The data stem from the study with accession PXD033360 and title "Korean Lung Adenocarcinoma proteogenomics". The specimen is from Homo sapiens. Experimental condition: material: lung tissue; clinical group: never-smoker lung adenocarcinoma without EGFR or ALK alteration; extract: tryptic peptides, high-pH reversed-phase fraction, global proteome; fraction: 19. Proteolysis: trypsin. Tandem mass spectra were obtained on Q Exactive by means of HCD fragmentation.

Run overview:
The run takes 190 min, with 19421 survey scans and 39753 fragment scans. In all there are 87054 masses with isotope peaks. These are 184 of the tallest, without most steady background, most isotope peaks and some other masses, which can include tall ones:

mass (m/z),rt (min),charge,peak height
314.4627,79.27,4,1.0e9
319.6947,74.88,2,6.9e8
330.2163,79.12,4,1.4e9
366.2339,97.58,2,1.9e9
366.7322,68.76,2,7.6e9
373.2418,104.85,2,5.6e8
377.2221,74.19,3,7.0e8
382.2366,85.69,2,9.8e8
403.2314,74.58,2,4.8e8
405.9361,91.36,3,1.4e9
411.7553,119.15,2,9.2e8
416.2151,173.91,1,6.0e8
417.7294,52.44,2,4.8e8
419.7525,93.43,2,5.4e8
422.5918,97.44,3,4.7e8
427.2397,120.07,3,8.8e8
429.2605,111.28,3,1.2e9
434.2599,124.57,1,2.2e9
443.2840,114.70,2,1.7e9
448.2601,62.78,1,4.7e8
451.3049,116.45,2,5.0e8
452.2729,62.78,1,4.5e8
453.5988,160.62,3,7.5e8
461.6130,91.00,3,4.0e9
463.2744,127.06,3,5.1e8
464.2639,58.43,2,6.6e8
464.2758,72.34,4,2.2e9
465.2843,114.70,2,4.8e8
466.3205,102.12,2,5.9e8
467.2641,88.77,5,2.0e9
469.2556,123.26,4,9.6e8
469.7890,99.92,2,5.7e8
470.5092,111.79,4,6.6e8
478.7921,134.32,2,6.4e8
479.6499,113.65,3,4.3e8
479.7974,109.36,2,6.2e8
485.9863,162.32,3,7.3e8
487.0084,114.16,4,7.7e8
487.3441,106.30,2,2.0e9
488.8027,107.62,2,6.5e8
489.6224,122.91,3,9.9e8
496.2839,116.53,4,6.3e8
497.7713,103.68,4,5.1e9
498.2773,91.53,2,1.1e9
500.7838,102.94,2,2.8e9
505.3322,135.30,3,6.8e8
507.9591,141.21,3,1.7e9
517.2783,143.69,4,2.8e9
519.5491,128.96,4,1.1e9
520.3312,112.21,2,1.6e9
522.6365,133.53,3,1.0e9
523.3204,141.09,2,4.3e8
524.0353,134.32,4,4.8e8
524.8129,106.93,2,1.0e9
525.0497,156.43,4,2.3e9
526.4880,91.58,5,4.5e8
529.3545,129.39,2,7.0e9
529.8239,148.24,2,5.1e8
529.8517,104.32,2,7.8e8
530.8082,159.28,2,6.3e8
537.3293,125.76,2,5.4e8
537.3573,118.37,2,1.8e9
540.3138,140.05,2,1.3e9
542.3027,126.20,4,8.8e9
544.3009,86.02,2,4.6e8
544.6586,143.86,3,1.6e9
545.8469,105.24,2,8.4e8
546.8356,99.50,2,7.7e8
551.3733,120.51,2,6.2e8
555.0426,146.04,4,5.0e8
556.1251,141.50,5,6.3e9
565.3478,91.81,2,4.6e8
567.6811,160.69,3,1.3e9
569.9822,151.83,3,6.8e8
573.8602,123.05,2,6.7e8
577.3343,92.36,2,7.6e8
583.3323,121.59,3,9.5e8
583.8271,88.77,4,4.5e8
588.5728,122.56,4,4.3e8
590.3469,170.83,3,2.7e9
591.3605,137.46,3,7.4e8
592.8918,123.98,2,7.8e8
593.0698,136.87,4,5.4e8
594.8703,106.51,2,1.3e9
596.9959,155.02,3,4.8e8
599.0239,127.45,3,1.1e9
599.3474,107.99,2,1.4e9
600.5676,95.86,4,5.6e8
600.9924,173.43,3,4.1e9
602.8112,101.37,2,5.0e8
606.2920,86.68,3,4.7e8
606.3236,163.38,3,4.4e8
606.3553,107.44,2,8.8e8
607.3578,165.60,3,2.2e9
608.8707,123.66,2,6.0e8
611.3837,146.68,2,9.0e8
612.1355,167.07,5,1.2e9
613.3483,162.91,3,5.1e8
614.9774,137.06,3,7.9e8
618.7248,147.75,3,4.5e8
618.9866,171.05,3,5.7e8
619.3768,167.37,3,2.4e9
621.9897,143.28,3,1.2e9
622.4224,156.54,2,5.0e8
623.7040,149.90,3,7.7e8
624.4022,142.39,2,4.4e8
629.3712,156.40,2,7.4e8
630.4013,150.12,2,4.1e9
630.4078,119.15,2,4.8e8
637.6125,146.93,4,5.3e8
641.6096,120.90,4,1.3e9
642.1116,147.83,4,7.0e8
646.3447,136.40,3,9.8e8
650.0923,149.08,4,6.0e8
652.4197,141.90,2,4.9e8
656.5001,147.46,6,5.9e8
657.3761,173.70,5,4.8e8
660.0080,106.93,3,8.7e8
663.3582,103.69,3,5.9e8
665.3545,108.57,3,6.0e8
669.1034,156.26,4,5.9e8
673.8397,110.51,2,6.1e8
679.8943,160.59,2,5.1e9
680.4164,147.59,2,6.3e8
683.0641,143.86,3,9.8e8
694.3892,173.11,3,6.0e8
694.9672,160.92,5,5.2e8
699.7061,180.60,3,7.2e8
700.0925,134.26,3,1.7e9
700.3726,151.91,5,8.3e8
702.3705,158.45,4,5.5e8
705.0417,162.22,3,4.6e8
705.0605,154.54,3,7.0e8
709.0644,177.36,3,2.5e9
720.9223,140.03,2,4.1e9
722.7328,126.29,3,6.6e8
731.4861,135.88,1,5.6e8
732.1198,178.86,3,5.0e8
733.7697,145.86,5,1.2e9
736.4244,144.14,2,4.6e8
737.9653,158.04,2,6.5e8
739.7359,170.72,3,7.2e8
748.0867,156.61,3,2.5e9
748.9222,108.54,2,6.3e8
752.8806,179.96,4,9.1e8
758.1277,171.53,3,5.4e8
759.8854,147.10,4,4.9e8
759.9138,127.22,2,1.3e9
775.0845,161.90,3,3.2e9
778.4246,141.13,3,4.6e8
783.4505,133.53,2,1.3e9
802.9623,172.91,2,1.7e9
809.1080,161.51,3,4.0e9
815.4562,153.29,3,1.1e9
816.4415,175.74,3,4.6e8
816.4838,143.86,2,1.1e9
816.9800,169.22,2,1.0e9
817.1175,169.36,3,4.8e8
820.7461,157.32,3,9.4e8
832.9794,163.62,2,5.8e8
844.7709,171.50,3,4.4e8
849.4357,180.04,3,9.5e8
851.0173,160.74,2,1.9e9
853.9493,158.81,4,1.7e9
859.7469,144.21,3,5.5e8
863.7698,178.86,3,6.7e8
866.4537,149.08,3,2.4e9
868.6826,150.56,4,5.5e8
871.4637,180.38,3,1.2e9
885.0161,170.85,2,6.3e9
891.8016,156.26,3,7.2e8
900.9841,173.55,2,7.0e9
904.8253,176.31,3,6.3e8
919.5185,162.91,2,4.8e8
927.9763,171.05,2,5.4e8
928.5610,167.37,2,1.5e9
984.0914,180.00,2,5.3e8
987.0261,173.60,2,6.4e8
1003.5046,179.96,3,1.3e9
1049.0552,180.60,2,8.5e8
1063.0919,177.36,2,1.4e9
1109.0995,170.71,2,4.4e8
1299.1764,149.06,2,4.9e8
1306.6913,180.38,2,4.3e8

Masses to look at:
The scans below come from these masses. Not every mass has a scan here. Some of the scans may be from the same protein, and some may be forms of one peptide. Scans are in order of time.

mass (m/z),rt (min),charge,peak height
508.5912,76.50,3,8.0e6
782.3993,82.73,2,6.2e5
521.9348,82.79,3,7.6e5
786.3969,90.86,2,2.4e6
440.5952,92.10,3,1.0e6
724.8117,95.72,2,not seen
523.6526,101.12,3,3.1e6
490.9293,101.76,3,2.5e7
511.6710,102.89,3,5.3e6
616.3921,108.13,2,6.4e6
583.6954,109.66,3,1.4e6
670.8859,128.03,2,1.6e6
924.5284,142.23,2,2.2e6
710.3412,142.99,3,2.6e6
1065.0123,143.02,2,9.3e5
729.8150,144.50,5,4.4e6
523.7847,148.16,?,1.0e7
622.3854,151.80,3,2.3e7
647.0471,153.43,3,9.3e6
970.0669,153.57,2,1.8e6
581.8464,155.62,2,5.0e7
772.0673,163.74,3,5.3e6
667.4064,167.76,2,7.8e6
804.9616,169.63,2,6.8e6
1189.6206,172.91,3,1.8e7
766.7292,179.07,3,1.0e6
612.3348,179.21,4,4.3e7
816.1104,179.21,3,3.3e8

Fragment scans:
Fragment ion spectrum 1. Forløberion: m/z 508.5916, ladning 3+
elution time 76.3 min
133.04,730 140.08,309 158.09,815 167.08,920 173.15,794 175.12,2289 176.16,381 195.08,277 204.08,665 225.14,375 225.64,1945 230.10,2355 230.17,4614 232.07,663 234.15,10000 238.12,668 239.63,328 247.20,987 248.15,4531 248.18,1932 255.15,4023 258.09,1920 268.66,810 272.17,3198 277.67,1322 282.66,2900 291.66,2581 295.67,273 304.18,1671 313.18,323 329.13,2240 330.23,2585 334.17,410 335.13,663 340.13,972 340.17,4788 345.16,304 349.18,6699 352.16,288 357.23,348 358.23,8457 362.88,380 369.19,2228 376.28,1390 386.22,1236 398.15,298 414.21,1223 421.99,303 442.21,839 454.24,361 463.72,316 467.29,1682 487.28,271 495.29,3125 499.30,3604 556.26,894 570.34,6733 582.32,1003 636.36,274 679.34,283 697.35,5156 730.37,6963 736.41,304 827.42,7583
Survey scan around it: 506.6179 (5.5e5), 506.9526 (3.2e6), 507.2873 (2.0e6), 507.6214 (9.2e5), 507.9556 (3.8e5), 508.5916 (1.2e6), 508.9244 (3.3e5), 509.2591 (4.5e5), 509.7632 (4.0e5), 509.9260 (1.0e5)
Peptide: [TMT6plex]-QHSDPC[Carbamidomethyl]ALNPR (prob. 99%)
Fragment annotation: 133.04 [imm. C(cam)], 158.09 [y1-NH3], 175.12 [y1], 204.08 [C[Carbamidomethyl]A-CO internal], 230.10 [PC[Carbamidomethyl]-CO internal], 230.17 [whole tag], 232.07 [C[Carbamidomethyl]A internal], 239.63 [b2-NH3++], 248.15 [b2++], 255.15 [y2-NH3], 258.09 [PC[Carbamidomethyl] internal], 272.17 [y2], 282.66 [b3-H2O++], 291.66 [b3++], 329.13 [PC[Carbamidomethyl]A internal], 330.23 [a1], 340.13 [HSD internal], 340.17 [b4-H2O++], 345.16 [C[Carbamidomethyl]AL internal], 349.18 [b4++], 358.23 [b1], 369.19 [y3-NH3], 386.22 [y3], 414.21 [y7++], 442.21 [PC[Carbamidomethyl]AL internal], 467.29 [a2], 495.29 [b2], 499.30 [y4], 556.26 [PC[Carbamidomethyl]ALN internal], 570.34 [y5], 582.32 [b3], 679.34 [b4-H2O], 697.35 [b4], 730.37 [y6], 827.42 [y7]

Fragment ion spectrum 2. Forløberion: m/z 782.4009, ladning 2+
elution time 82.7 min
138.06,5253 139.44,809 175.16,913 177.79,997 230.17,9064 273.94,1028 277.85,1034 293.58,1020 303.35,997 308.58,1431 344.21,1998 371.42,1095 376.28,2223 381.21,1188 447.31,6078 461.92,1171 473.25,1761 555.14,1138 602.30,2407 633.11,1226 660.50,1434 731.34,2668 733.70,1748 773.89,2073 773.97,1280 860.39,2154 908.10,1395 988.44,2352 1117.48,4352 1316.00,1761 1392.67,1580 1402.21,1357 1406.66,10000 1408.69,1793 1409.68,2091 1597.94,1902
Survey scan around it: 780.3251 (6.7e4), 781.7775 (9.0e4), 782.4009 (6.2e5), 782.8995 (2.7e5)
Peptide: [TMT6plex]-NEEEEQEAK[TMT6plex] (prob. 99%)
Fragment annotation: 230.17 [whole tag], 344.21 [b1], 376.28 [y1], 447.31 [y2], 473.25 [b2], 602.30 [b3], 731.34 [b4], 773.89 [prec-NH3++], 860.39 [b5], 988.44 [b6], 1117.48 [b7]

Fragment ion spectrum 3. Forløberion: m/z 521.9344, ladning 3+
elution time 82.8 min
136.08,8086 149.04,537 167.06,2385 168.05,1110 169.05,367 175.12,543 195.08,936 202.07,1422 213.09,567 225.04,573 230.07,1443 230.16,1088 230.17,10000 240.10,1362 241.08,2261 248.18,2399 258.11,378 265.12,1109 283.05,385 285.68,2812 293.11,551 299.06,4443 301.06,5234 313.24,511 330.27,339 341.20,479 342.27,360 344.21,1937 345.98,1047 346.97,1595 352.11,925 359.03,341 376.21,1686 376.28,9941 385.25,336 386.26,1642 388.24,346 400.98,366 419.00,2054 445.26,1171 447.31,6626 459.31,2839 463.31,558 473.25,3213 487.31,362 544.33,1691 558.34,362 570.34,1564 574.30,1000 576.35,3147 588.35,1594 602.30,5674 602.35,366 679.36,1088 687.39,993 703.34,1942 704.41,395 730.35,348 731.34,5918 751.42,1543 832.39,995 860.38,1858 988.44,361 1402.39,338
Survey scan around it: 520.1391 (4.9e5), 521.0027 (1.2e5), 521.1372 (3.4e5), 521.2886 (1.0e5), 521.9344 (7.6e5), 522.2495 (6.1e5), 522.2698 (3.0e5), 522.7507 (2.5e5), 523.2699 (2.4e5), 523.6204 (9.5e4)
Same neutral mass as scan 2, at another charge and at about the same time. Shared peaks include that scan's b1, b2, b3, b4, b5, b6, y1 and y2.
Peptide: [TMT6plex]-NEEEEQEAK[TMT6plex] (prob. 99%)
Fragment annotation: 230.17 [whole tag], 344.21 [b1], 376.28 [y1], 445.26 [a2], 447.31 [y2], 473.25 [b2], 558.34 [y3-H2O], 574.30 [a3], 576.35 [y3], 602.30 [b3], 687.39 [y4-NH3], 703.34 [a4], 704.41 [y4], 731.34 [b4], 832.39 [a5], 860.38 [b5], 988.44 [b6]

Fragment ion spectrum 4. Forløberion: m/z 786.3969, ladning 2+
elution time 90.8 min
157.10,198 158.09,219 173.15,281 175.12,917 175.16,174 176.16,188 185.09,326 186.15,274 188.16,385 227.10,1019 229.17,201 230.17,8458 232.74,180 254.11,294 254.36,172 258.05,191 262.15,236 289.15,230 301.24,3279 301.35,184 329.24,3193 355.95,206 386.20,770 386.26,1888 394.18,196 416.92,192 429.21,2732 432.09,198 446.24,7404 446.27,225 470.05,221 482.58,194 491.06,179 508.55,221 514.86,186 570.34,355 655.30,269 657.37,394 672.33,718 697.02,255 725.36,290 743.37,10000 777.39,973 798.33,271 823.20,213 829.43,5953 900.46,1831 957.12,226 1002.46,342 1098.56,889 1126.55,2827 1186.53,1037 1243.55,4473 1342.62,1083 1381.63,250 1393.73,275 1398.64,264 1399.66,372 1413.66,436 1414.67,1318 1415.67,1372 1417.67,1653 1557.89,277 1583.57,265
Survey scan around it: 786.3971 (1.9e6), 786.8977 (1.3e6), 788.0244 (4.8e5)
Peptide: [TMT6plex]-VGPSSGDAPEPSSR (prob. 99%)
Fragment annotation: 157.10 [PS-CO internal], 158.09 [y1-NH3], 175.12 [y1], 185.09 [PS internal], 227.10 [PE internal], 230.17 [whole tag], 262.15 [y2], 301.24 [a1], 329.24 [b1], 386.26 [b2], 429.21 [y4-NH3], 446.24 [y4], 570.34 [b4], 655.30 [y6-NH3], 657.37 [b5], 672.33 [y6], 725.36 [y7-H2O], 743.37 [y7], 777.39 [prec-H2O++], 829.43 [b7], 900.46 [b8], 1002.46 [y10], 1098.56 [a10], 1126.55 [b10], 1186.53 [y12], 1243.55 [y13]

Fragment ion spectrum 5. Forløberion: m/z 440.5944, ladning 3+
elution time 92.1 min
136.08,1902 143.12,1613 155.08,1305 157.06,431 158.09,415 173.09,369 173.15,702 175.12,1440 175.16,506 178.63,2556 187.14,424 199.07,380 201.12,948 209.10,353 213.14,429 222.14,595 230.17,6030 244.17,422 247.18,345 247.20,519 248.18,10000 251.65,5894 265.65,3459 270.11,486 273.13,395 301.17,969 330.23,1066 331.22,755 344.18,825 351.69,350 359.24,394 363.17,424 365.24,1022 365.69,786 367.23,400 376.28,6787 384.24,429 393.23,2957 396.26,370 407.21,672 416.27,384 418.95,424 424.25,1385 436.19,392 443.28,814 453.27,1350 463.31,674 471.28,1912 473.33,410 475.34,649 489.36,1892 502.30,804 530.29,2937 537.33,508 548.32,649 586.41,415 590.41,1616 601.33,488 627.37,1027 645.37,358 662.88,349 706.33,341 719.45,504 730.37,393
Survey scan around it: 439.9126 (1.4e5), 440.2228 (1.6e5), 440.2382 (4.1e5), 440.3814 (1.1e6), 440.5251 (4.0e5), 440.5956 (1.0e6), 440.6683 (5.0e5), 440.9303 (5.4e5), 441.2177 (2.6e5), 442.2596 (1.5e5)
Peptide: [TMT6plex]-YHAETIK[TMT6plex] (prob. 99%)
Fragment annotation: 136.08 [imm. Y], 230.17 [whole tag], 265.65 [b2++], 301.17 [b3++], 344.18 [ETI internal], 365.24 [a1], 365.69 [b4++], 376.28 [y1], 393.23 [b1], 407.21 [b5-H2O++], 489.36 [y2], 502.30 [a2], 530.29 [b2], 590.41 [y3], 601.33 [b3], 719.45 [y4], 730.37 [b4]

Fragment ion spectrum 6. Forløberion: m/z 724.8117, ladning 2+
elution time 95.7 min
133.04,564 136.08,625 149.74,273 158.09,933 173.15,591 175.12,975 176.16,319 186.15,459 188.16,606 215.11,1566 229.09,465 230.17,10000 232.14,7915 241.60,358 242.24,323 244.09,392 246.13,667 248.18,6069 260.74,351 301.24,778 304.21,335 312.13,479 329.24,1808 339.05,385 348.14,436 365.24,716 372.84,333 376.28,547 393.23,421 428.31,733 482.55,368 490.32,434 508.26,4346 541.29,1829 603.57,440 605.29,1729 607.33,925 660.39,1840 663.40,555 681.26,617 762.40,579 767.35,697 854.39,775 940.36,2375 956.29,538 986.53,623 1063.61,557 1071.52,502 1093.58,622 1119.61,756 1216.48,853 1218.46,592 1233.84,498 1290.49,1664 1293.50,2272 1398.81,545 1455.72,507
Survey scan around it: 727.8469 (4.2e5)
Peptide: [TMT6plex]-YDVC[Carbamidomethyl]SC[Carbamidomethyl]SDGR selected as M+1 (prob. 99%)
Fragment annotation: 133.04 [imm. C(cam)], 136.08 [imm. Y], 158.09 [y1-NH3], 175.12 [y1], 215.11 [y2-NH3], 230.17 [whole tag], 232.14 [y2], 365.24 [a1], 393.23 [b1], 508.26 [b2], 607.33 [b3], 681.26 [y6], 767.35 [b4], 854.39 [b5], 940.36 [y8], 1216.48 [b8]

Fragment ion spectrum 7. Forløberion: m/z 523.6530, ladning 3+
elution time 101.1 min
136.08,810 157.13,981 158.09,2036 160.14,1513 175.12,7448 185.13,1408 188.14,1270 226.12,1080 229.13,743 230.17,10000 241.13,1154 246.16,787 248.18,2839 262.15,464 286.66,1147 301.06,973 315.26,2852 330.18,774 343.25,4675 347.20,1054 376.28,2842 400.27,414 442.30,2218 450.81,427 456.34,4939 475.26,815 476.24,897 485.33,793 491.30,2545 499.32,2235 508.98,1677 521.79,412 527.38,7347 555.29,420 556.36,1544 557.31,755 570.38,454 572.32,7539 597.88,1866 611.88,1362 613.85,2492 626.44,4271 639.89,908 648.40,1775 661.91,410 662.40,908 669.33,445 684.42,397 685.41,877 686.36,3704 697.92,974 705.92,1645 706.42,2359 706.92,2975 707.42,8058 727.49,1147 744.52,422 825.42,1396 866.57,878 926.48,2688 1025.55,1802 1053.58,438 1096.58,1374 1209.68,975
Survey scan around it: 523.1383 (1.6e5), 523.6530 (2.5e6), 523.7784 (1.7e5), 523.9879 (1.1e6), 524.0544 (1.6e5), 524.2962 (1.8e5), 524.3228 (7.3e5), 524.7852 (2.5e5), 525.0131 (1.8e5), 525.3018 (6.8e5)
Peptide: [TMT6plex]-IIAVTRNPQTAR (prob. 99%)
Fragment annotation: 157.13 [IA-CO internal], 158.09 [y1-NH3], 175.12 [y1], 185.13 [IA internal], 226.12 [PQ internal], 229.13 [y2-NH3], 230.17 [whole tag], 246.16 [y2], 286.66 [y5++], 315.26 [a1], 330.18 [y3-NH3], 343.25 [b1], 347.20 [y3], 442.30 [b6++], 456.34 [b2], 475.26 [y4], 499.32 [b7++], 521.79 [y9++], 527.38 [b3], 555.29 [y5-NH3], 557.31 [y10++], 572.32 [y5], 611.88 [b9++], 613.85 [y11++], 626.44 [b4], 662.40 [b10++], 669.33 [y6-NH3], 686.36 [y6], 697.92 [b11++], 727.49 [b5], 866.57 [b6-NH3], 926.48 [y8-NH3], 1025.55 [y9-NH3], 1096.58 [y10-NH3], 1209.68 [y11-NH3]

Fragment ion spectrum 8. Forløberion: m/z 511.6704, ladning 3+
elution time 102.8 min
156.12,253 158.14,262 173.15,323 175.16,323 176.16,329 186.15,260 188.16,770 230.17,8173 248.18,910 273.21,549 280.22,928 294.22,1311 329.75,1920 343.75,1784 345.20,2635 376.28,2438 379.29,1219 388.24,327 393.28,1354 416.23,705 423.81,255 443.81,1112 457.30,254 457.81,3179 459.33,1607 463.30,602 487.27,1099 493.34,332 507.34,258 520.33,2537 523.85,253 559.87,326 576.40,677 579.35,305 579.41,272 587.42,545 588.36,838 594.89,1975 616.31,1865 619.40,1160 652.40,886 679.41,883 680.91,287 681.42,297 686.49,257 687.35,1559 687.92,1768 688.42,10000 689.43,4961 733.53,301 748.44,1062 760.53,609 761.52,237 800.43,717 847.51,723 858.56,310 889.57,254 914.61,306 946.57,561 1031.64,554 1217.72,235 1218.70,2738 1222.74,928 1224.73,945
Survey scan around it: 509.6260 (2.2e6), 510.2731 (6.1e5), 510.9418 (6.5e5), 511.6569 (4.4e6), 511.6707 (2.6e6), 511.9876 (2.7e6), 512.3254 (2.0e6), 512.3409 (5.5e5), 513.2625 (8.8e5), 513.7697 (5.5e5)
Peptide: [TMT6plex]-K[TMT6plex]VVEVGSK[TMT6plex] (prob. 99%)
Fragment annotation: 230.17 [whole tag], 294.22 [b1++], 343.75 [b2++], 376.28 [y1], 393.28 [b3++], 457.81 [b4++], 463.30 [y2], 507.34 [b5++], 520.33 [y3], 587.42 [b1], 619.40 [y4], 686.49 [b2], 748.44 [y5], 847.51 [y6], 914.61 [b4], 946.57 [y7]

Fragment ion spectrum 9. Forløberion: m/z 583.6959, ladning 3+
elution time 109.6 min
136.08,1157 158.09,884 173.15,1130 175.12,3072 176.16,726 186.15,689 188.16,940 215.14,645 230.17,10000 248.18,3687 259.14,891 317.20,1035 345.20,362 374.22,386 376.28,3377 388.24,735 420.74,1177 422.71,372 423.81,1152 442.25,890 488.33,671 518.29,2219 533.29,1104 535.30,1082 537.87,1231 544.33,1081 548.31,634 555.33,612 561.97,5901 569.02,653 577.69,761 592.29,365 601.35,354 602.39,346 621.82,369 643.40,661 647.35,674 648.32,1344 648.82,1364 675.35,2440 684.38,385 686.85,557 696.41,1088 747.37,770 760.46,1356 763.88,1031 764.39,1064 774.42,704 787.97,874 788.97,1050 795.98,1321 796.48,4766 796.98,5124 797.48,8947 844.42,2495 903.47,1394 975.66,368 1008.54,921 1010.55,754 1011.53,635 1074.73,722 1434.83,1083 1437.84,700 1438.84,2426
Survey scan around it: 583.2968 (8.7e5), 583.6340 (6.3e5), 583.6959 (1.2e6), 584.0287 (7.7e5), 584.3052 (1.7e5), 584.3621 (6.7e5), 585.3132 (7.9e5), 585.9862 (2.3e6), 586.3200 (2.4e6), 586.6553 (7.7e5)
Peptide: [TMT6plex]-SGTAEVELK[TMT6plex]K[TMT6plex] (prob. 90%)
Fragment annotation: 230.17 [whole tag], 317.20 [b1], 374.22 [b2], 376.28 [y1], 423.81 [y3++], 488.33 [y4++], 537.87 [y5++], 577.69 [prec-H2O+++], 602.39 [y6++], 647.35 [a5], 675.35 [b5], 774.42 [b6], 903.47 [b7], 975.66 [y4], 1074.73 [y5]

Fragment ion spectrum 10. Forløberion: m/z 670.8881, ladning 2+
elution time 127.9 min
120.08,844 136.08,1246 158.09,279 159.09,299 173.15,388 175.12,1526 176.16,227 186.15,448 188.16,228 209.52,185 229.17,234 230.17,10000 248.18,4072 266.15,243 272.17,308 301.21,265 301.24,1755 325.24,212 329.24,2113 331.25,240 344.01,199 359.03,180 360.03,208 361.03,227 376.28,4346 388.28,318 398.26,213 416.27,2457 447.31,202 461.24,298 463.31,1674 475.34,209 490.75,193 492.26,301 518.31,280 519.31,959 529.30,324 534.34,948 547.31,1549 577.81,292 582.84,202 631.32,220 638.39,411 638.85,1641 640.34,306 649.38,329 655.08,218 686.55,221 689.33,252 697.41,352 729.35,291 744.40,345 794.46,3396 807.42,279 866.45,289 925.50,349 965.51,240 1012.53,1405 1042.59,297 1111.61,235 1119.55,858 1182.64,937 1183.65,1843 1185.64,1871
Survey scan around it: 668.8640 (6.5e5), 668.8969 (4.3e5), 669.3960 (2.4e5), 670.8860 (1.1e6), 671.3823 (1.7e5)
Peptide: [TMT6plex]-VSMPYASK[TMT6plex] (prob. 99%)
Fragment annotation: 136.08 [imm. Y], 230.17 [whole tag], 301.24 [a1], 329.24 [b1], 376.28 [y1], 388.28 [a2], 398.26 [b2-H2O], 416.27 [b2], 463.31 [y2], 519.31 [a3], 529.30 [b3-H2O], 534.34 [y3], 547.31 [b3], 697.41 [y4], 794.46 [y5], 807.42 [b5], 925.50 [y6], 1012.53 [y7]

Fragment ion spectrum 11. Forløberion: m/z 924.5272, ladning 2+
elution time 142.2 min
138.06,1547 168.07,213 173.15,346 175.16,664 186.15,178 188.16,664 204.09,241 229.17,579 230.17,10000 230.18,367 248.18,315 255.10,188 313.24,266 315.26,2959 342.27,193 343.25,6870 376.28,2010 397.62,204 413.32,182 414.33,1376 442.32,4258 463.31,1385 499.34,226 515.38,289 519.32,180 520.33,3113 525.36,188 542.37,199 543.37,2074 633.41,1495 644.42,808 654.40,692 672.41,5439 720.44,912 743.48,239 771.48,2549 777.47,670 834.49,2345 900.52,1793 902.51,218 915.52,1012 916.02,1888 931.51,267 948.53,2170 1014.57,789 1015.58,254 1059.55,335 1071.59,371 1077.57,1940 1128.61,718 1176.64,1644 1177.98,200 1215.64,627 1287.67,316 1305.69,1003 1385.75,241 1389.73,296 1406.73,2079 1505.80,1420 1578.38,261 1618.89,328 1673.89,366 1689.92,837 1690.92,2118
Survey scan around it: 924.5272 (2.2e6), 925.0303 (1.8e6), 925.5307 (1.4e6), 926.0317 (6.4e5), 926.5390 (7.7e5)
Peptide: [TMT6plex]-LVTEVENGGSLGSK[TMT6plex] (prob. 99%)
Fragment annotation: 230.17 [whole tag], 315.26 [a1], 343.25 [b1], 376.28 [y1], 414.33 [a2], 442.32 [b2], 463.31 [y2], 515.38 [a3], 520.33 [y3], 525.36 [b3-H2O], 543.37 [b3], 633.41 [y4], 644.42 [a4], 654.40 [b4-H2O], 672.41 [b4], 720.44 [y5], 743.48 [a5], 771.48 [b5], 777.47 [y6], 834.49 [y7], 900.52 [b6], 915.52 [prec-H2O++], 916.02 [prec-NH3++], 931.51 [y8-NH3], 948.53 [y8], 1014.57 [b7], 1059.55 [y9-H2O], 1071.59 [b8], 1077.57 [y9], 1128.61 [b9], 1176.64 [y10], 1215.64 [b10], 1287.67 [y11-H2O], 1305.69 [y11], 1385.75 [b12], 1406.73 [y12], 1505.80 [y13]

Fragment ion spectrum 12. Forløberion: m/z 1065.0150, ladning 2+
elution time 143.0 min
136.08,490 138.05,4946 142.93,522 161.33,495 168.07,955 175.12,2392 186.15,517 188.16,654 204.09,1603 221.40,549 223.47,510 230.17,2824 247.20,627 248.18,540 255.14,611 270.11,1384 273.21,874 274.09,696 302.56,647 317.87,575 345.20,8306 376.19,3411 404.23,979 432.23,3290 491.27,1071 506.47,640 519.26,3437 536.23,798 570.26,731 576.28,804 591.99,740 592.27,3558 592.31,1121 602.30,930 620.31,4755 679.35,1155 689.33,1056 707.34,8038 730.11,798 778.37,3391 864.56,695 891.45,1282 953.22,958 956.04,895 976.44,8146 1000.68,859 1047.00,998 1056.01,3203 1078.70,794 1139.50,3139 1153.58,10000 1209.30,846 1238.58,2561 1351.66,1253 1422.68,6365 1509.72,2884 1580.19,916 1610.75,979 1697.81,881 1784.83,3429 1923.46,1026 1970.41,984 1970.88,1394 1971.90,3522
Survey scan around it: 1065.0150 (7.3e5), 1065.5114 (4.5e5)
Peptide: [TMT6plex]-DSSTSPGDYVLSVSENSR (prob. 99%)
Fragment annotation: 136.08 [imm. Y], 175.12 [y1], 230.17 [whole tag], 270.11 [PGD internal], 345.20 [b1], 376.19 [y3], 404.23 [a2], 432.23 [b2], 491.27 [a3], 519.26 [b3], 592.27 [y5], 592.31 [a4], 602.30 [b4-H2O], 620.31 [b4], 679.35 [a5], 689.33 [b5-H2O], 707.34 [b5], 778.37 [y7], 891.45 [y8], 976.44 [b8], 1056.01 [prec-H2O++], 1139.50 [b9], 1153.58 [y10], 1238.58 [b10], 1351.66 [b11], 1422.68 [y13], 1509.72 [y14], 1610.75 [y15], 1697.81 [y16], 1784.83 [y17]

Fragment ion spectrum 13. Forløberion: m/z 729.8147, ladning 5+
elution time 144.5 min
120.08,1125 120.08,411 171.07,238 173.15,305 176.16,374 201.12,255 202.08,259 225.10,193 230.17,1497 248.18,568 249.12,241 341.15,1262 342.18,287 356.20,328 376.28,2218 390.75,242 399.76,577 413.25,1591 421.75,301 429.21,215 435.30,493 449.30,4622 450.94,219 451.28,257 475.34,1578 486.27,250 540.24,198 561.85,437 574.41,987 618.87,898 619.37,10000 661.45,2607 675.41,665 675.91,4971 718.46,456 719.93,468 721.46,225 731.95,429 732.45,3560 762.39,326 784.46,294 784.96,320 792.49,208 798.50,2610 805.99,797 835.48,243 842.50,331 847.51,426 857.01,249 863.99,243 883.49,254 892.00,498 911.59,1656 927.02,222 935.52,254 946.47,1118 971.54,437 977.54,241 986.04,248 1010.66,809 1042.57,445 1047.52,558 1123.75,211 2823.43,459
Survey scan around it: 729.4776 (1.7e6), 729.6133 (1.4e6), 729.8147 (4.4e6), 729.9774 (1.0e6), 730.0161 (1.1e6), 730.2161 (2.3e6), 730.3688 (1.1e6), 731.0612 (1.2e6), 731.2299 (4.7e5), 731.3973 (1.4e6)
Peptide: [TMT6plex]-M[Oxidation]IGGK[TMT6plex]PQDIIFTSGGTESNNLVIHSVVK[TMT6plex] (prob. 99%)
Fragment annotation: 120.08 [imm. F], 230.17 [whole tag], 341.15 [PQD internal], 342.18 [NNL internal], 376.28 [y1], 390.75 [y5-H2O++], 399.76 [y5++], 429.21 [SNNL internal], 451.28 [y10+++], 475.34 [y2], 574.41 [y3], 661.45 [y4], 719.93 [y11++], 784.46 [y12++], 784.96 [y12++ isotope], 798.50 [y5], 883.49 [y15-NH3++], 892.00 [y15++], 911.59 [y6], 935.52 [y16++], 986.04 [y17++], 1010.66 [y7], 1123.75 [y8]

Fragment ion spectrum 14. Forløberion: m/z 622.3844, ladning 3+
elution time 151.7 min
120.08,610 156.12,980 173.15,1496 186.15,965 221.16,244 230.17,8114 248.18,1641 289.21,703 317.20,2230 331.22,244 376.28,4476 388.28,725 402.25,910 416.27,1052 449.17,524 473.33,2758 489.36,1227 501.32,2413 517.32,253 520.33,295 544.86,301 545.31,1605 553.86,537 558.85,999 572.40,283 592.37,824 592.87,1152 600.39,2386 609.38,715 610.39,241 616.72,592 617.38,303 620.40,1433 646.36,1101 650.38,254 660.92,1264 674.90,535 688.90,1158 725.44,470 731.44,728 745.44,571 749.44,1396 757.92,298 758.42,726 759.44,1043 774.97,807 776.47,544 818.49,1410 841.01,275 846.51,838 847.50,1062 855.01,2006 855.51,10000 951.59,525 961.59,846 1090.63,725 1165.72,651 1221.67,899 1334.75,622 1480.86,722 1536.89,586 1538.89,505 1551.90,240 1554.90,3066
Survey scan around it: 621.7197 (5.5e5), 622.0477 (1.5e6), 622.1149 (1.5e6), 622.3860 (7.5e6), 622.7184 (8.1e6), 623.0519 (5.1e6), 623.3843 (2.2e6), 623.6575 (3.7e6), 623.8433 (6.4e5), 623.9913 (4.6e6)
Peptide: [TMT6plex]-SVETLK[TMT6plex]EMIK[TMT6plex] (prob. 99%)
Fragment annotation: 230.17 [whole tag], 289.21 [a1], 317.20 [b1], 376.28 [y1], 388.28 [a2], 416.27 [b2], 489.36 [y2], 517.32 [a3], 545.31 [b3], 553.86 [y5++], 558.85 [b6++], 572.40 [TLK[TMT6plex] internal], 600.39 [LK[TMT6plex]E internal], 610.39 [y6++], 620.40 [y3], 646.36 [b4], 660.92 [y7++], 688.90 [b8++], 725.44 [y8++], 745.44 [b9++], 749.44 [y4], 759.44 [b5], 774.97 [y9++]

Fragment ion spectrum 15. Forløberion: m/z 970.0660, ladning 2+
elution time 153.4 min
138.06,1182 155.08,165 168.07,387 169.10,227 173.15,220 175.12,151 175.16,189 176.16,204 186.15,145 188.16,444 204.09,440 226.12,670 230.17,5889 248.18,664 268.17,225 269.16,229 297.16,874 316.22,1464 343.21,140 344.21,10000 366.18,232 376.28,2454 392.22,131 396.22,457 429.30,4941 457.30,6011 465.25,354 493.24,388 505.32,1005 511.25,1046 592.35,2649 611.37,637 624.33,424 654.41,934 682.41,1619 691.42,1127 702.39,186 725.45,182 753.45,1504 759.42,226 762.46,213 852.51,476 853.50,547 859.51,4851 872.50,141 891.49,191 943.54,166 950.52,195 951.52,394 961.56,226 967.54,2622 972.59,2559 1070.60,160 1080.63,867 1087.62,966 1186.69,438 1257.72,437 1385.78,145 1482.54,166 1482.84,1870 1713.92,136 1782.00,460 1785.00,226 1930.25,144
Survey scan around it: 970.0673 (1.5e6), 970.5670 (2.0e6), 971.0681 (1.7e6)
Peptide: [TMT6plex]-NLPGAAVDLPAVSEK[TMT6plex] (prob. 99%)
Fragment annotation: 155.08 [PG internal], 169.10 [PA internal], 226.12 [PGA internal], 230.17 [whole tag], 268.17 [LPG internal], 297.16 [PGAA internal], 316.22 [a1], 344.21 [b1], 376.28 [y1], 396.22 [PGAAV internal], 429.30 [a2], 457.30 [b2], 505.32 [y2], 511.25 [PGAAVD internal], 592.35 [y3], 611.37 [b4], 654.41 [a5], 682.41 [b5], 691.42 [y4], 725.45 [a6], 753.45 [b6], 762.46 [y5], 852.51 [b7], 859.51 [y6], 950.52 [b8-NH3], 961.56 [prec-NH3++], 967.54 [b8], 972.59 [y7], 1070.60 [y8-NH3], 1080.63 [b9], 1087.62 [y8], 1186.69 [y9], 1257.72 [y10], 1385.78 [y12], 1482.84 [y13]

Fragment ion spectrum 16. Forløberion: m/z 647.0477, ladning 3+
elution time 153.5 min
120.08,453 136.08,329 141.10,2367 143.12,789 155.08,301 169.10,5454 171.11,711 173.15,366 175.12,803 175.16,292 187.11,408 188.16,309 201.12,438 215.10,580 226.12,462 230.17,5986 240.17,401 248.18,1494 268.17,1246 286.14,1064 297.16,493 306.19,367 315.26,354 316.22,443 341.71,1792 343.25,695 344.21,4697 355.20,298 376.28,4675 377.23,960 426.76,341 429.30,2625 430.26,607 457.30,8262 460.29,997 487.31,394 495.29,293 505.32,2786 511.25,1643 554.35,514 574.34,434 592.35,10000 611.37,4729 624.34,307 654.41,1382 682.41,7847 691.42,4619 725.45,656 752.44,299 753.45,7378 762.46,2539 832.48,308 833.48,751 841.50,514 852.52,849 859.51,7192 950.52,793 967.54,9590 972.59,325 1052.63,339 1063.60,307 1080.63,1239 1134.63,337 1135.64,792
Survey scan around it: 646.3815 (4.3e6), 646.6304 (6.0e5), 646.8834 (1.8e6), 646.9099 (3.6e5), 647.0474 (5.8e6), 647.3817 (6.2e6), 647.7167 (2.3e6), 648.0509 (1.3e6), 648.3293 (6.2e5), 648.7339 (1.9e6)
Same neutral mass as scan 15, in a different charge state and at about the same time. Recurring here: that scan's b9, y1, y2, y3, y4, y5, y6 and y7.
Peptide: [TMT6plex]-NLPGAAVDLPAVSEK[TMT6plex] (prob. 99%)
Fragment annotation: 141.10 [PA-CO internal], 143.12 [AV-CO internal], 155.08 [PG internal], 169.10 [PA internal], 171.11 [AV internal], 187.11 [VS internal], 215.10 [VD internal], 226.12 [PGA internal], 230.17 [whole tag], 268.17 [LPG internal], 286.14 [AVD internal], 297.16 [PGAA internal], 316.22 [a1], 344.21 [b1], 355.20 [PAVS internal], 376.28 [y1], 429.30 [a2], 430.26 [y6++], 457.30 [b2], 487.31 [y2-H2O], 505.32 [y2], 511.25 [PGAAVD internal], 554.35 [b3], 574.34 [y3-H2O], 592.35 [y3], 611.37 [b4], 654.41 [a5], 682.41 [b5], 691.42 [y4], 725.45 [a6], 753.45 [b6], 762.46 [y5], 841.50 [y6-H2O], 852.52 [b7], 859.51 [y6], 950.52 [b8-NH3], 967.54 [b8], 972.59 [y7], 1052.63 [a9], 1063.60 [b9-NH3], 1080.63 [b9]

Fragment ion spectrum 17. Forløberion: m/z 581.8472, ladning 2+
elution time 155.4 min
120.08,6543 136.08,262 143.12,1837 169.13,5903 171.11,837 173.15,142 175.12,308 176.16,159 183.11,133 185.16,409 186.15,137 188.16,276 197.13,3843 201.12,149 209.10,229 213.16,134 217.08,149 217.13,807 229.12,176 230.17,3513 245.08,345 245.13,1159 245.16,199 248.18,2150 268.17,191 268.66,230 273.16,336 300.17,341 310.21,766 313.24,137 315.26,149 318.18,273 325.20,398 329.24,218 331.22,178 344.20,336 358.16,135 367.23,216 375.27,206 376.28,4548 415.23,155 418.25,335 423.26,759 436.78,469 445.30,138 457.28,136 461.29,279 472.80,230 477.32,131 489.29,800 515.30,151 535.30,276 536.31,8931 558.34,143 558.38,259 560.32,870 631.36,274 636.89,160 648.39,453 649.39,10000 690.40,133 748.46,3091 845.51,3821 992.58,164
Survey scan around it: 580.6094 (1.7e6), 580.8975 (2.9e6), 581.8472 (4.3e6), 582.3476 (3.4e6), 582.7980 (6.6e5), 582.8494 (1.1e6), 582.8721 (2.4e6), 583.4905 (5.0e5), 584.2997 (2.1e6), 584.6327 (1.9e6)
Peptide: GIFPVLC[Carbamidomethyl]K[TMT6plex] (prob. 99%)
Fragment annotation: 120.08 [imm. F], 143.12 [a2], 169.13 [PV-CO internal], 171.11 [b2], 185.16 [VL-CO internal], 197.13 [PV internal], 213.16 [VL internal], 217.13 [FP-CO internal], 230.17 [whole tag], 245.13 [FP internal], 300.17 [b3-H2O], 310.21 [PVL internal], 318.18 [b3], 344.20 [FPV internal], 376.28 [y1], 415.23 [b4], 423.26 [y5++], 457.28 [IFPV internal], 536.31 [y2], 649.39 [y3], 748.46 [y4], 845.51 [y5], 992.58 [y6]

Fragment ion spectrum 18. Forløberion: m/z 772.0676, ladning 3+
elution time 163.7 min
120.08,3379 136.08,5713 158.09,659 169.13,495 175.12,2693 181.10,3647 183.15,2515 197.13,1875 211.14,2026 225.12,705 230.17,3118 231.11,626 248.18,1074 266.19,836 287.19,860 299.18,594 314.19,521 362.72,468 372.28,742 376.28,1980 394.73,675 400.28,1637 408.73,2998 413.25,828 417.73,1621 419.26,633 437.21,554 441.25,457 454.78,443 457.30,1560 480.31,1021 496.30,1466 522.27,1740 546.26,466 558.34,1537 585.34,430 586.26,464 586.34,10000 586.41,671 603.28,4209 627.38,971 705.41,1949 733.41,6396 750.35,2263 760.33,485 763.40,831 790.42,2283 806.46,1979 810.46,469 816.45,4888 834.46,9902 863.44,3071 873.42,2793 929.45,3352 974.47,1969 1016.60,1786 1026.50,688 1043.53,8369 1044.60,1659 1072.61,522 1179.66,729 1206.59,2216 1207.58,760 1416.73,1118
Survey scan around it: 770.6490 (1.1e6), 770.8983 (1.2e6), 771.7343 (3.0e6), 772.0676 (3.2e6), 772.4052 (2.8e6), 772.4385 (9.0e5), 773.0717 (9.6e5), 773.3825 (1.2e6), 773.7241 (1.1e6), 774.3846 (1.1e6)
Peptide: [TMT6plex]-GLGEFTPLYPM[Oxidation]LFGGGQER (prob. 90%)
Fragment annotation: 120.08 [imm. F], 136.08 [imm. Y], 158.09 [y1-NH3], 175.12 [y1], 183.15 [PL-CO internal], 211.14 [PL internal], 230.17 [whole tag], 287.19 [b1], 372.28 [a2], 400.28 [b2], 457.30 [b3], 546.26 [y5], 558.34 [a4], 586.26 [y6-NH3], 586.34 [b4], 603.28 [y6], 705.41 [a5], 733.41 [b5], 750.35 [y7], 806.46 [a6], 816.45 [b6-H2O], 834.46 [b6], 863.44 [y8], 929.45 [y16++], 1043.53 [y10-CH4SO], 1206.59 [y11-CH4SO], 1416.73 [y13-CH4SO]

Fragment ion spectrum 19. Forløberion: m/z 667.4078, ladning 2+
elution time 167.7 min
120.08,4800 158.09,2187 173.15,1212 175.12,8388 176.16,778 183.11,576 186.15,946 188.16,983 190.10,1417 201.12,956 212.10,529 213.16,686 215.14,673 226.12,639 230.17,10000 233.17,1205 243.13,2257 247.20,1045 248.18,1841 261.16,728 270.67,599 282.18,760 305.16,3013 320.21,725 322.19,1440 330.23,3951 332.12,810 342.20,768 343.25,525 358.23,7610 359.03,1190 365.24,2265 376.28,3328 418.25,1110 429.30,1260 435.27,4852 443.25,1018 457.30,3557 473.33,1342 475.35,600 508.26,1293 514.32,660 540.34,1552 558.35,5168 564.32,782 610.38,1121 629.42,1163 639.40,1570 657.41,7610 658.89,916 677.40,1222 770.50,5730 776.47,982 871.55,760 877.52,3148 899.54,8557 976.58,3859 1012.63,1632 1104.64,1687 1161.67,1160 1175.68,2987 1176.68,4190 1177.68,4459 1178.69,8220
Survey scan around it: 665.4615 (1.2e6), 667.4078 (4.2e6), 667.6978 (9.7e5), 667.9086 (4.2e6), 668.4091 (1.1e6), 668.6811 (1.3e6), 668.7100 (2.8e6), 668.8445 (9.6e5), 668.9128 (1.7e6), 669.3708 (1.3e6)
Peptide: [TMT6plex]-QVTVLELFR (prob. 99%)
Fragment annotation: 120.08 [imm. F], 158.09 [y1-NH3], 175.12 [y1], 183.11 [VT-H2O internal], 201.12 [VT internal], 213.16 [VL internal], 215.14 [LE-CO internal], 230.17 [whole tag], 233.17 [LF-CO internal], 243.13 [LE internal], 261.16 [LF internal], 305.16 [y2-NH3], 322.19 [y2], 330.23 [a1], 342.20 [VLE internal], 358.23 [b1], 418.25 [y3-NH3], 429.30 [a2], 435.27 [y3], 443.25 [TVLE internal], 457.30 [b2], 540.34 [b3-H2O], 558.35 [b3], 564.32 [y4], 629.42 [a4], 639.40 [b4-H2O], 657.41 [b4], 658.89 [prec-NH3++], 677.40 [y5], 770.50 [b5], 776.47 [y6], 871.55 [a6], 877.52 [y7], 899.54 [b6], 976.58 [y8], 1012.63 [b7]

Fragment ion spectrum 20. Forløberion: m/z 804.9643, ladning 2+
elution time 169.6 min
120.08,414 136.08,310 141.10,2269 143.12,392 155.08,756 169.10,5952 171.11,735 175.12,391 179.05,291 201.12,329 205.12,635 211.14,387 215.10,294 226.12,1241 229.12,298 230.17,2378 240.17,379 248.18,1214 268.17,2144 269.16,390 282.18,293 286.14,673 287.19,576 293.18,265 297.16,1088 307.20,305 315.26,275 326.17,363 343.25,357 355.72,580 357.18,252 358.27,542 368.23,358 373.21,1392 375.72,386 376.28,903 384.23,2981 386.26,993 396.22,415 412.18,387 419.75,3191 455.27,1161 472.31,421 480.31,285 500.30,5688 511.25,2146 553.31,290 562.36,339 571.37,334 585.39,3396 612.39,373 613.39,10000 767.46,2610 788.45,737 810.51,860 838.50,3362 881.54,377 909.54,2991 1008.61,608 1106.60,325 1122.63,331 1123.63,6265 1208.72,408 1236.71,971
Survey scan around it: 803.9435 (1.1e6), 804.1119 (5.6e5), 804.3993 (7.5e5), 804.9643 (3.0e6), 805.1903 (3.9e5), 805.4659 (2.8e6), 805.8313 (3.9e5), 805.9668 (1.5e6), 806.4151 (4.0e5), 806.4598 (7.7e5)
Peptide: [TMT6plex]-GVNLPGAAVDLPAVS (prob. 99%)
Fragment annotation: 141.10 [PA-CO internal], 143.12 [AV-CO internal], 155.08 [PG internal], 169.10 [PA internal], 171.11 [AV internal], 201.12 [DL-CO internal], 205.12 [y2], 211.14 [LP internal], 215.10 [VD internal], 226.12 [PGA internal], 229.12 [DL internal], 230.17 [whole tag], 268.17 [LPG internal], 282.18 [LPA internal], 286.14 [AVD internal], 287.19 [b1], 297.16 [PGAA internal], 326.17 [DLP internal], 357.18 [AAVD internal], 358.27 [a2], 373.21 [y4], 386.26 [b2], 396.22 [PGAAV internal], 472.31 [a3], 500.30 [b3], 511.25 [PGAAVD internal], 585.39 [a4], 613.39 [b4], 767.46 [b6], 810.51 [a7], 838.50 [b7], 881.54 [a8], 909.54 [b8], 1008.61 [b9], 1106.60 [b10-NH3], 1123.63 [b10], 1208.72 [a11], 1236.71 [b11]

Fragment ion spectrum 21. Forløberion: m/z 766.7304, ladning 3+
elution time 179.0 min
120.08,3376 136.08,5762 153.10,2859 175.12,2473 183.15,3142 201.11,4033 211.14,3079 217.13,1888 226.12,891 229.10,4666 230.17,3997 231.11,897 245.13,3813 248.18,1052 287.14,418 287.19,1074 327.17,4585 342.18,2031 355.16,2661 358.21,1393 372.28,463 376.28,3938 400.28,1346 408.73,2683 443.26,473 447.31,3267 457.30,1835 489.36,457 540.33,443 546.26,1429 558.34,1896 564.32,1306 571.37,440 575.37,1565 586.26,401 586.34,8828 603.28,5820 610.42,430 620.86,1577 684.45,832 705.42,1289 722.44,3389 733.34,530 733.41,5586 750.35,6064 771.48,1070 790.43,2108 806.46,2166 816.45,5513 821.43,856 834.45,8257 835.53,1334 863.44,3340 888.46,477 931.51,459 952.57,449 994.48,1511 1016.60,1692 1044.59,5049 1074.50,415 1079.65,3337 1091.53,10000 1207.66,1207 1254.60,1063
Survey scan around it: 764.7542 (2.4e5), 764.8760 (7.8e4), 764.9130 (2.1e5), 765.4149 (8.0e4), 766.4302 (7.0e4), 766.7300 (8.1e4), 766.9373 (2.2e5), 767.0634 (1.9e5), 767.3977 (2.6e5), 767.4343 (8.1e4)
Relative to scan 18, this peptide measures about 16.01 Da lighter. Shared peaks include scan 18's b4, b5, b6, y1, y5, y6, y7 and y8.
Peptide: [TMT6plex]-GLGEFTPLYPMLFGGGQER (prob. 99%)
Fragment annotation: 120.08 [imm. F], 136.08 [imm. Y], 175.12 [y1], 183.15 [PL-CO internal], 201.11 [PM-CO internal], 211.14 [PL internal], 229.10 [PM internal], 230.17 [whole tag], 287.14 [y2-NH3], 287.19 [b1], 342.18 [PML internal], 372.28 [a2], 400.28 [b2], 457.30 [b3], 546.26 [y5], 558.34 [a4], 586.26 [y6-NH3], 586.34 [b4], 603.28 [y6], 705.42 [a5], 733.41 [b5], 750.35 [y7], 806.46 [a6], 816.45 [b6-H2O], 834.45 [b6], 863.44 [y8], 931.51 [b7], 994.48 [y9], 1016.60 [a8], 1044.59 [b8], 1074.50 [y10-NH3], 1091.53 [y10], 1207.66 [b9], 1254.60 [y11]

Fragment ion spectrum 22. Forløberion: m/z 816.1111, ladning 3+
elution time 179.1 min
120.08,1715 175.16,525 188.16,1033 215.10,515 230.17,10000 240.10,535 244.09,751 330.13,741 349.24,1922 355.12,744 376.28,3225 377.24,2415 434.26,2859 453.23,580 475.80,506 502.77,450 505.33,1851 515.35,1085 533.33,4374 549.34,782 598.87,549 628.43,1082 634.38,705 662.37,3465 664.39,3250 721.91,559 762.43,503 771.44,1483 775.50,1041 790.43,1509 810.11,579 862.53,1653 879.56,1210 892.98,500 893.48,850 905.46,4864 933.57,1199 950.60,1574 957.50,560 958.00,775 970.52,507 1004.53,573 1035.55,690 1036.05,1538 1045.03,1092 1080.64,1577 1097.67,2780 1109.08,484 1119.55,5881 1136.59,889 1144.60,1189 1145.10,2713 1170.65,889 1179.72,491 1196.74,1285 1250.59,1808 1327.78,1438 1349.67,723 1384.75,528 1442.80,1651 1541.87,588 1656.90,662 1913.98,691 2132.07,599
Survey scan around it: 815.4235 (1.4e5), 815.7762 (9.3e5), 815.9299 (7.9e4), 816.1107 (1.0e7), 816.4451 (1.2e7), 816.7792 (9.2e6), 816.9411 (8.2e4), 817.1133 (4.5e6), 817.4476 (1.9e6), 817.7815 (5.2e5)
Peptide: [TMT6plex]-FGVEQDVDMVFASFIRK[TMT6plex] (prob. 99%)
Fragment annotation: 120.08 [imm. F], 215.10 [DV internal], 230.17 [whole tag], 244.09 [QD internal], 330.13 [DVD internal], 349.24 [a1], 376.28 [y1], 377.24 [b1], 434.26 [b2], 475.80 [y6++], 505.33 [a3], 515.35 [y2-NH3], 533.33 [b3], 549.34 [y7++], 598.87 [y8++], 628.43 [y3-NH3], 634.38 [a4], 662.37 [b4], 664.39 [y9++], 721.91 [y10++], 762.43 [y11-H2O++], 771.44 [y11++], 775.50 [y4-NH3], 790.43 [b5], 810.11 [prec-H2O+++], 862.53 [y5-NH3], 879.56 [y5], 892.98 [y13++], 893.48 [y13++ isotope], 905.46 [b6], 933.57 [y6-NH3], 950.60 [y6], 957.50 [y14++], 958.00 [y14++ isotope], 1004.53 [b7], 1035.55 [y16++], 1036.05 [y16++ isotope], 1080.64 [y7-NH3], 1097.67 [y7], 1119.55 [b8], 1179.72 [y8-NH3], 1196.74 [y8], 1250.59 [b9], 1327.78 [y9], 1349.67 [b10], 1442.80 [y10], 1541.87 [y11], 1656.90 [y12]

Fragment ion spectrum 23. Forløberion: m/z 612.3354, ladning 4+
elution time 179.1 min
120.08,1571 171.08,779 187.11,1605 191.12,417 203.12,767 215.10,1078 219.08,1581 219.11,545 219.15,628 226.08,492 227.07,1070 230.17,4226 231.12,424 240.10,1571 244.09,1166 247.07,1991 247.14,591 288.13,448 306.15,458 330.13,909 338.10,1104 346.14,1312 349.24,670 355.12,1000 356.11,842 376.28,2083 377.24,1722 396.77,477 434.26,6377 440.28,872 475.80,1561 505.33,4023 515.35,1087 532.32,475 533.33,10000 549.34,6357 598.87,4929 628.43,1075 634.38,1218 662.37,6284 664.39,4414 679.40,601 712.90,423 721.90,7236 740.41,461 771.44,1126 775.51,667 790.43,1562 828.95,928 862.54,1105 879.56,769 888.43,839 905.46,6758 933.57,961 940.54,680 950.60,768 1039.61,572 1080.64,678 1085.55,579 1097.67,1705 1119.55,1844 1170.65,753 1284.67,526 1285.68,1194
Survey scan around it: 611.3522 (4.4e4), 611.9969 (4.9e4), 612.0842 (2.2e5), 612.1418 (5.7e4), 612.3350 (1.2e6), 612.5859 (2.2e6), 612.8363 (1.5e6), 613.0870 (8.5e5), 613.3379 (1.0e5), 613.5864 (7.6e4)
The same neutral mass as scan 22, in a different charge state and at about the same time. Recurring here: scan 22's y6, y6++, y7, y7++, y8++, y9++, y10++ and y11++.
Peptide: [TMT6plex]-FGVEQDVDMVFASFIRK[TMT6plex] (prob. 99%)
Fragment annotation: 120.08 [imm. F], 187.11 [DV-CO internal], 191.12 [FA-CO internal], 203.12 [MV-CO internal], 215.10 [DV internal], 219.08 [DM-CO internal], 219.11 [FA internal], 219.15 [VF-CO internal], 230.17 [whole tag], 231.12 [MV internal], 244.09 [QD internal], 247.07 [DM internal], 247.14 [VF internal], 288.13 [FAS-H2O internal], 306.15 [FAS internal], 330.13 [DVD internal], 346.14 [VDM internal], 349.24 [a1], 376.28 [y1], 377.24 [b1], 396.77 [y4++], 434.26 [b2], 440.28 [y5++], 475.80 [y6++], 505.33 [a3], 515.35 [y2-NH3], 533.33 [b3], 549.34 [y7++], 598.87 [y8++], 628.43 [y3-NH3], 634.38 [a4], 662.37 [b4], 664.39 [y9++], 712.90 [y10-H2O++], 721.90 [y10++], 771.44 [y11++], 775.51 [y4-NH3], 790.43 [b5], 828.95 [y12++], 862.54 [y5-NH3], 879.56 [y5], 888.43 [b6-NH3], 905.46 [b6], 933.57 [y6-NH3], 950.60 [y6], 1080.64 [y7-NH3], 1097.67 [y7], 1119.55 [b8]

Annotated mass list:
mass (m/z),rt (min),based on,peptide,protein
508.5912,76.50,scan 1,[TMT6plex]-QHSDPC[Carbamidomethyl]ALNPR,VWF
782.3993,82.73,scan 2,[TMT6plex]-NEEEEQEAK[TMT6plex],PHACTR2
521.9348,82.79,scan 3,[TMT6plex]-NEEEEQEAK[TMT6plex],PHACTR2
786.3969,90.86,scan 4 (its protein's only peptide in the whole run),[TMT6plex]-VGPSSGDAPEPSSR,LUZP1 (rests on one peptide)
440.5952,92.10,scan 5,[TMT6plex]-YHAETIK[TMT6plex],PKM
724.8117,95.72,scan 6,[TMT6plex]-YDVC[Carbamidomethyl]SC[Carbamidomethyl]SDGR selected as M+1,VWF
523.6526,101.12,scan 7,[TMT6plex]-IIAVTRNPQTAR,PKM
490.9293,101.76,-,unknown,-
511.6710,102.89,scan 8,[TMT6plex]-K[TMT6plex]VVEVGSK[TMT6plex],PKM
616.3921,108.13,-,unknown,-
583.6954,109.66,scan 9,[TMT6plex]-SGTAEVELK[TMT6plex]K[TMT6plex],PKM
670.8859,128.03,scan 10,[TMT6plex]-VSMPYASK[TMT6plex],VWF
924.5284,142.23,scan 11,[TMT6plex]-LVTEVENGGSLGSK[TMT6plex],PKM
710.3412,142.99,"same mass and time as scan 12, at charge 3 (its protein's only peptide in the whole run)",[TMT6plex]-DSSTSPGDYVLSVSENSR,CRK (rests on one peptide)
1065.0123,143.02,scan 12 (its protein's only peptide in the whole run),[TMT6plex]-DSSTSPGDYVLSVSENSR,CRK (rests on one peptide)
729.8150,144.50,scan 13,[TMT6plex]-M[Oxidation]IGGK[TMT6plex]PQDIIFTSGGTESNNLVIHSVVK[TMT6plex],SCLY
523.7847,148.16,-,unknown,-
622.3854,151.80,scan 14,[TMT6plex]-SVETLK[TMT6plex]EMIK[TMT6plex],PKM
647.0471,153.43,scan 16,[TMT6plex]-NLPGAAVDLPAVSEK[TMT6plex],PKM
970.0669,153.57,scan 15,[TMT6plex]-NLPGAAVDLPAVSEK[TMT6plex],PKM
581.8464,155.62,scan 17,GIFPVLC[Carbamidomethyl]K[TMT6plex],PKM
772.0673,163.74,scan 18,[TMT6plex]-GLGEFTPLYPM[Oxidation]LFGGGQER,SCLY
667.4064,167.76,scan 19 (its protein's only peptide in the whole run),[TMT6plex]-QVTVLELFR,SLC2A14 (or a close relative) (rests on one peptide)
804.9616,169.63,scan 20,[TMT6plex]-GVNLPGAAVDLPAVS,PKM
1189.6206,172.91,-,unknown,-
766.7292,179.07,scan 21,[TMT6plex]-GLGEFTPLYPMLFGGGQER,SCLY
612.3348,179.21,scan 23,[TMT6plex]-FGVEQDVDMVFASFIRK[TMT6plex],PKM
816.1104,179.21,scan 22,[TMT6plex]-FGVEQDVDMVFASFIRK[TMT6plex],PKM

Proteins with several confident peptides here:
- Scans 1, 6 and 10: 3 peptides of von Willebrand factor (VWF, P04275). These scans cover residues 109-116, 565-575 and 610-619 of its 2813 residues.
- Scans 5, 7, 8, 9, 11, 14, 15, 16, 17, 20, 22 and 23: 10 peptides of Pyruvate kinase PKM (PKM, P14618). These scans cover residues 57-66, 83-89, 127-136, 166-173, 193-206, 208-224, 231-247, 450-461 and 468-475 of its 531 residues.
- Scans 13, 18 and 21: 2 peptides of Selenocysteine lyase (SCLY, Q96I15). These scans cover residues 85-112 and 272-290 of its 445 residues.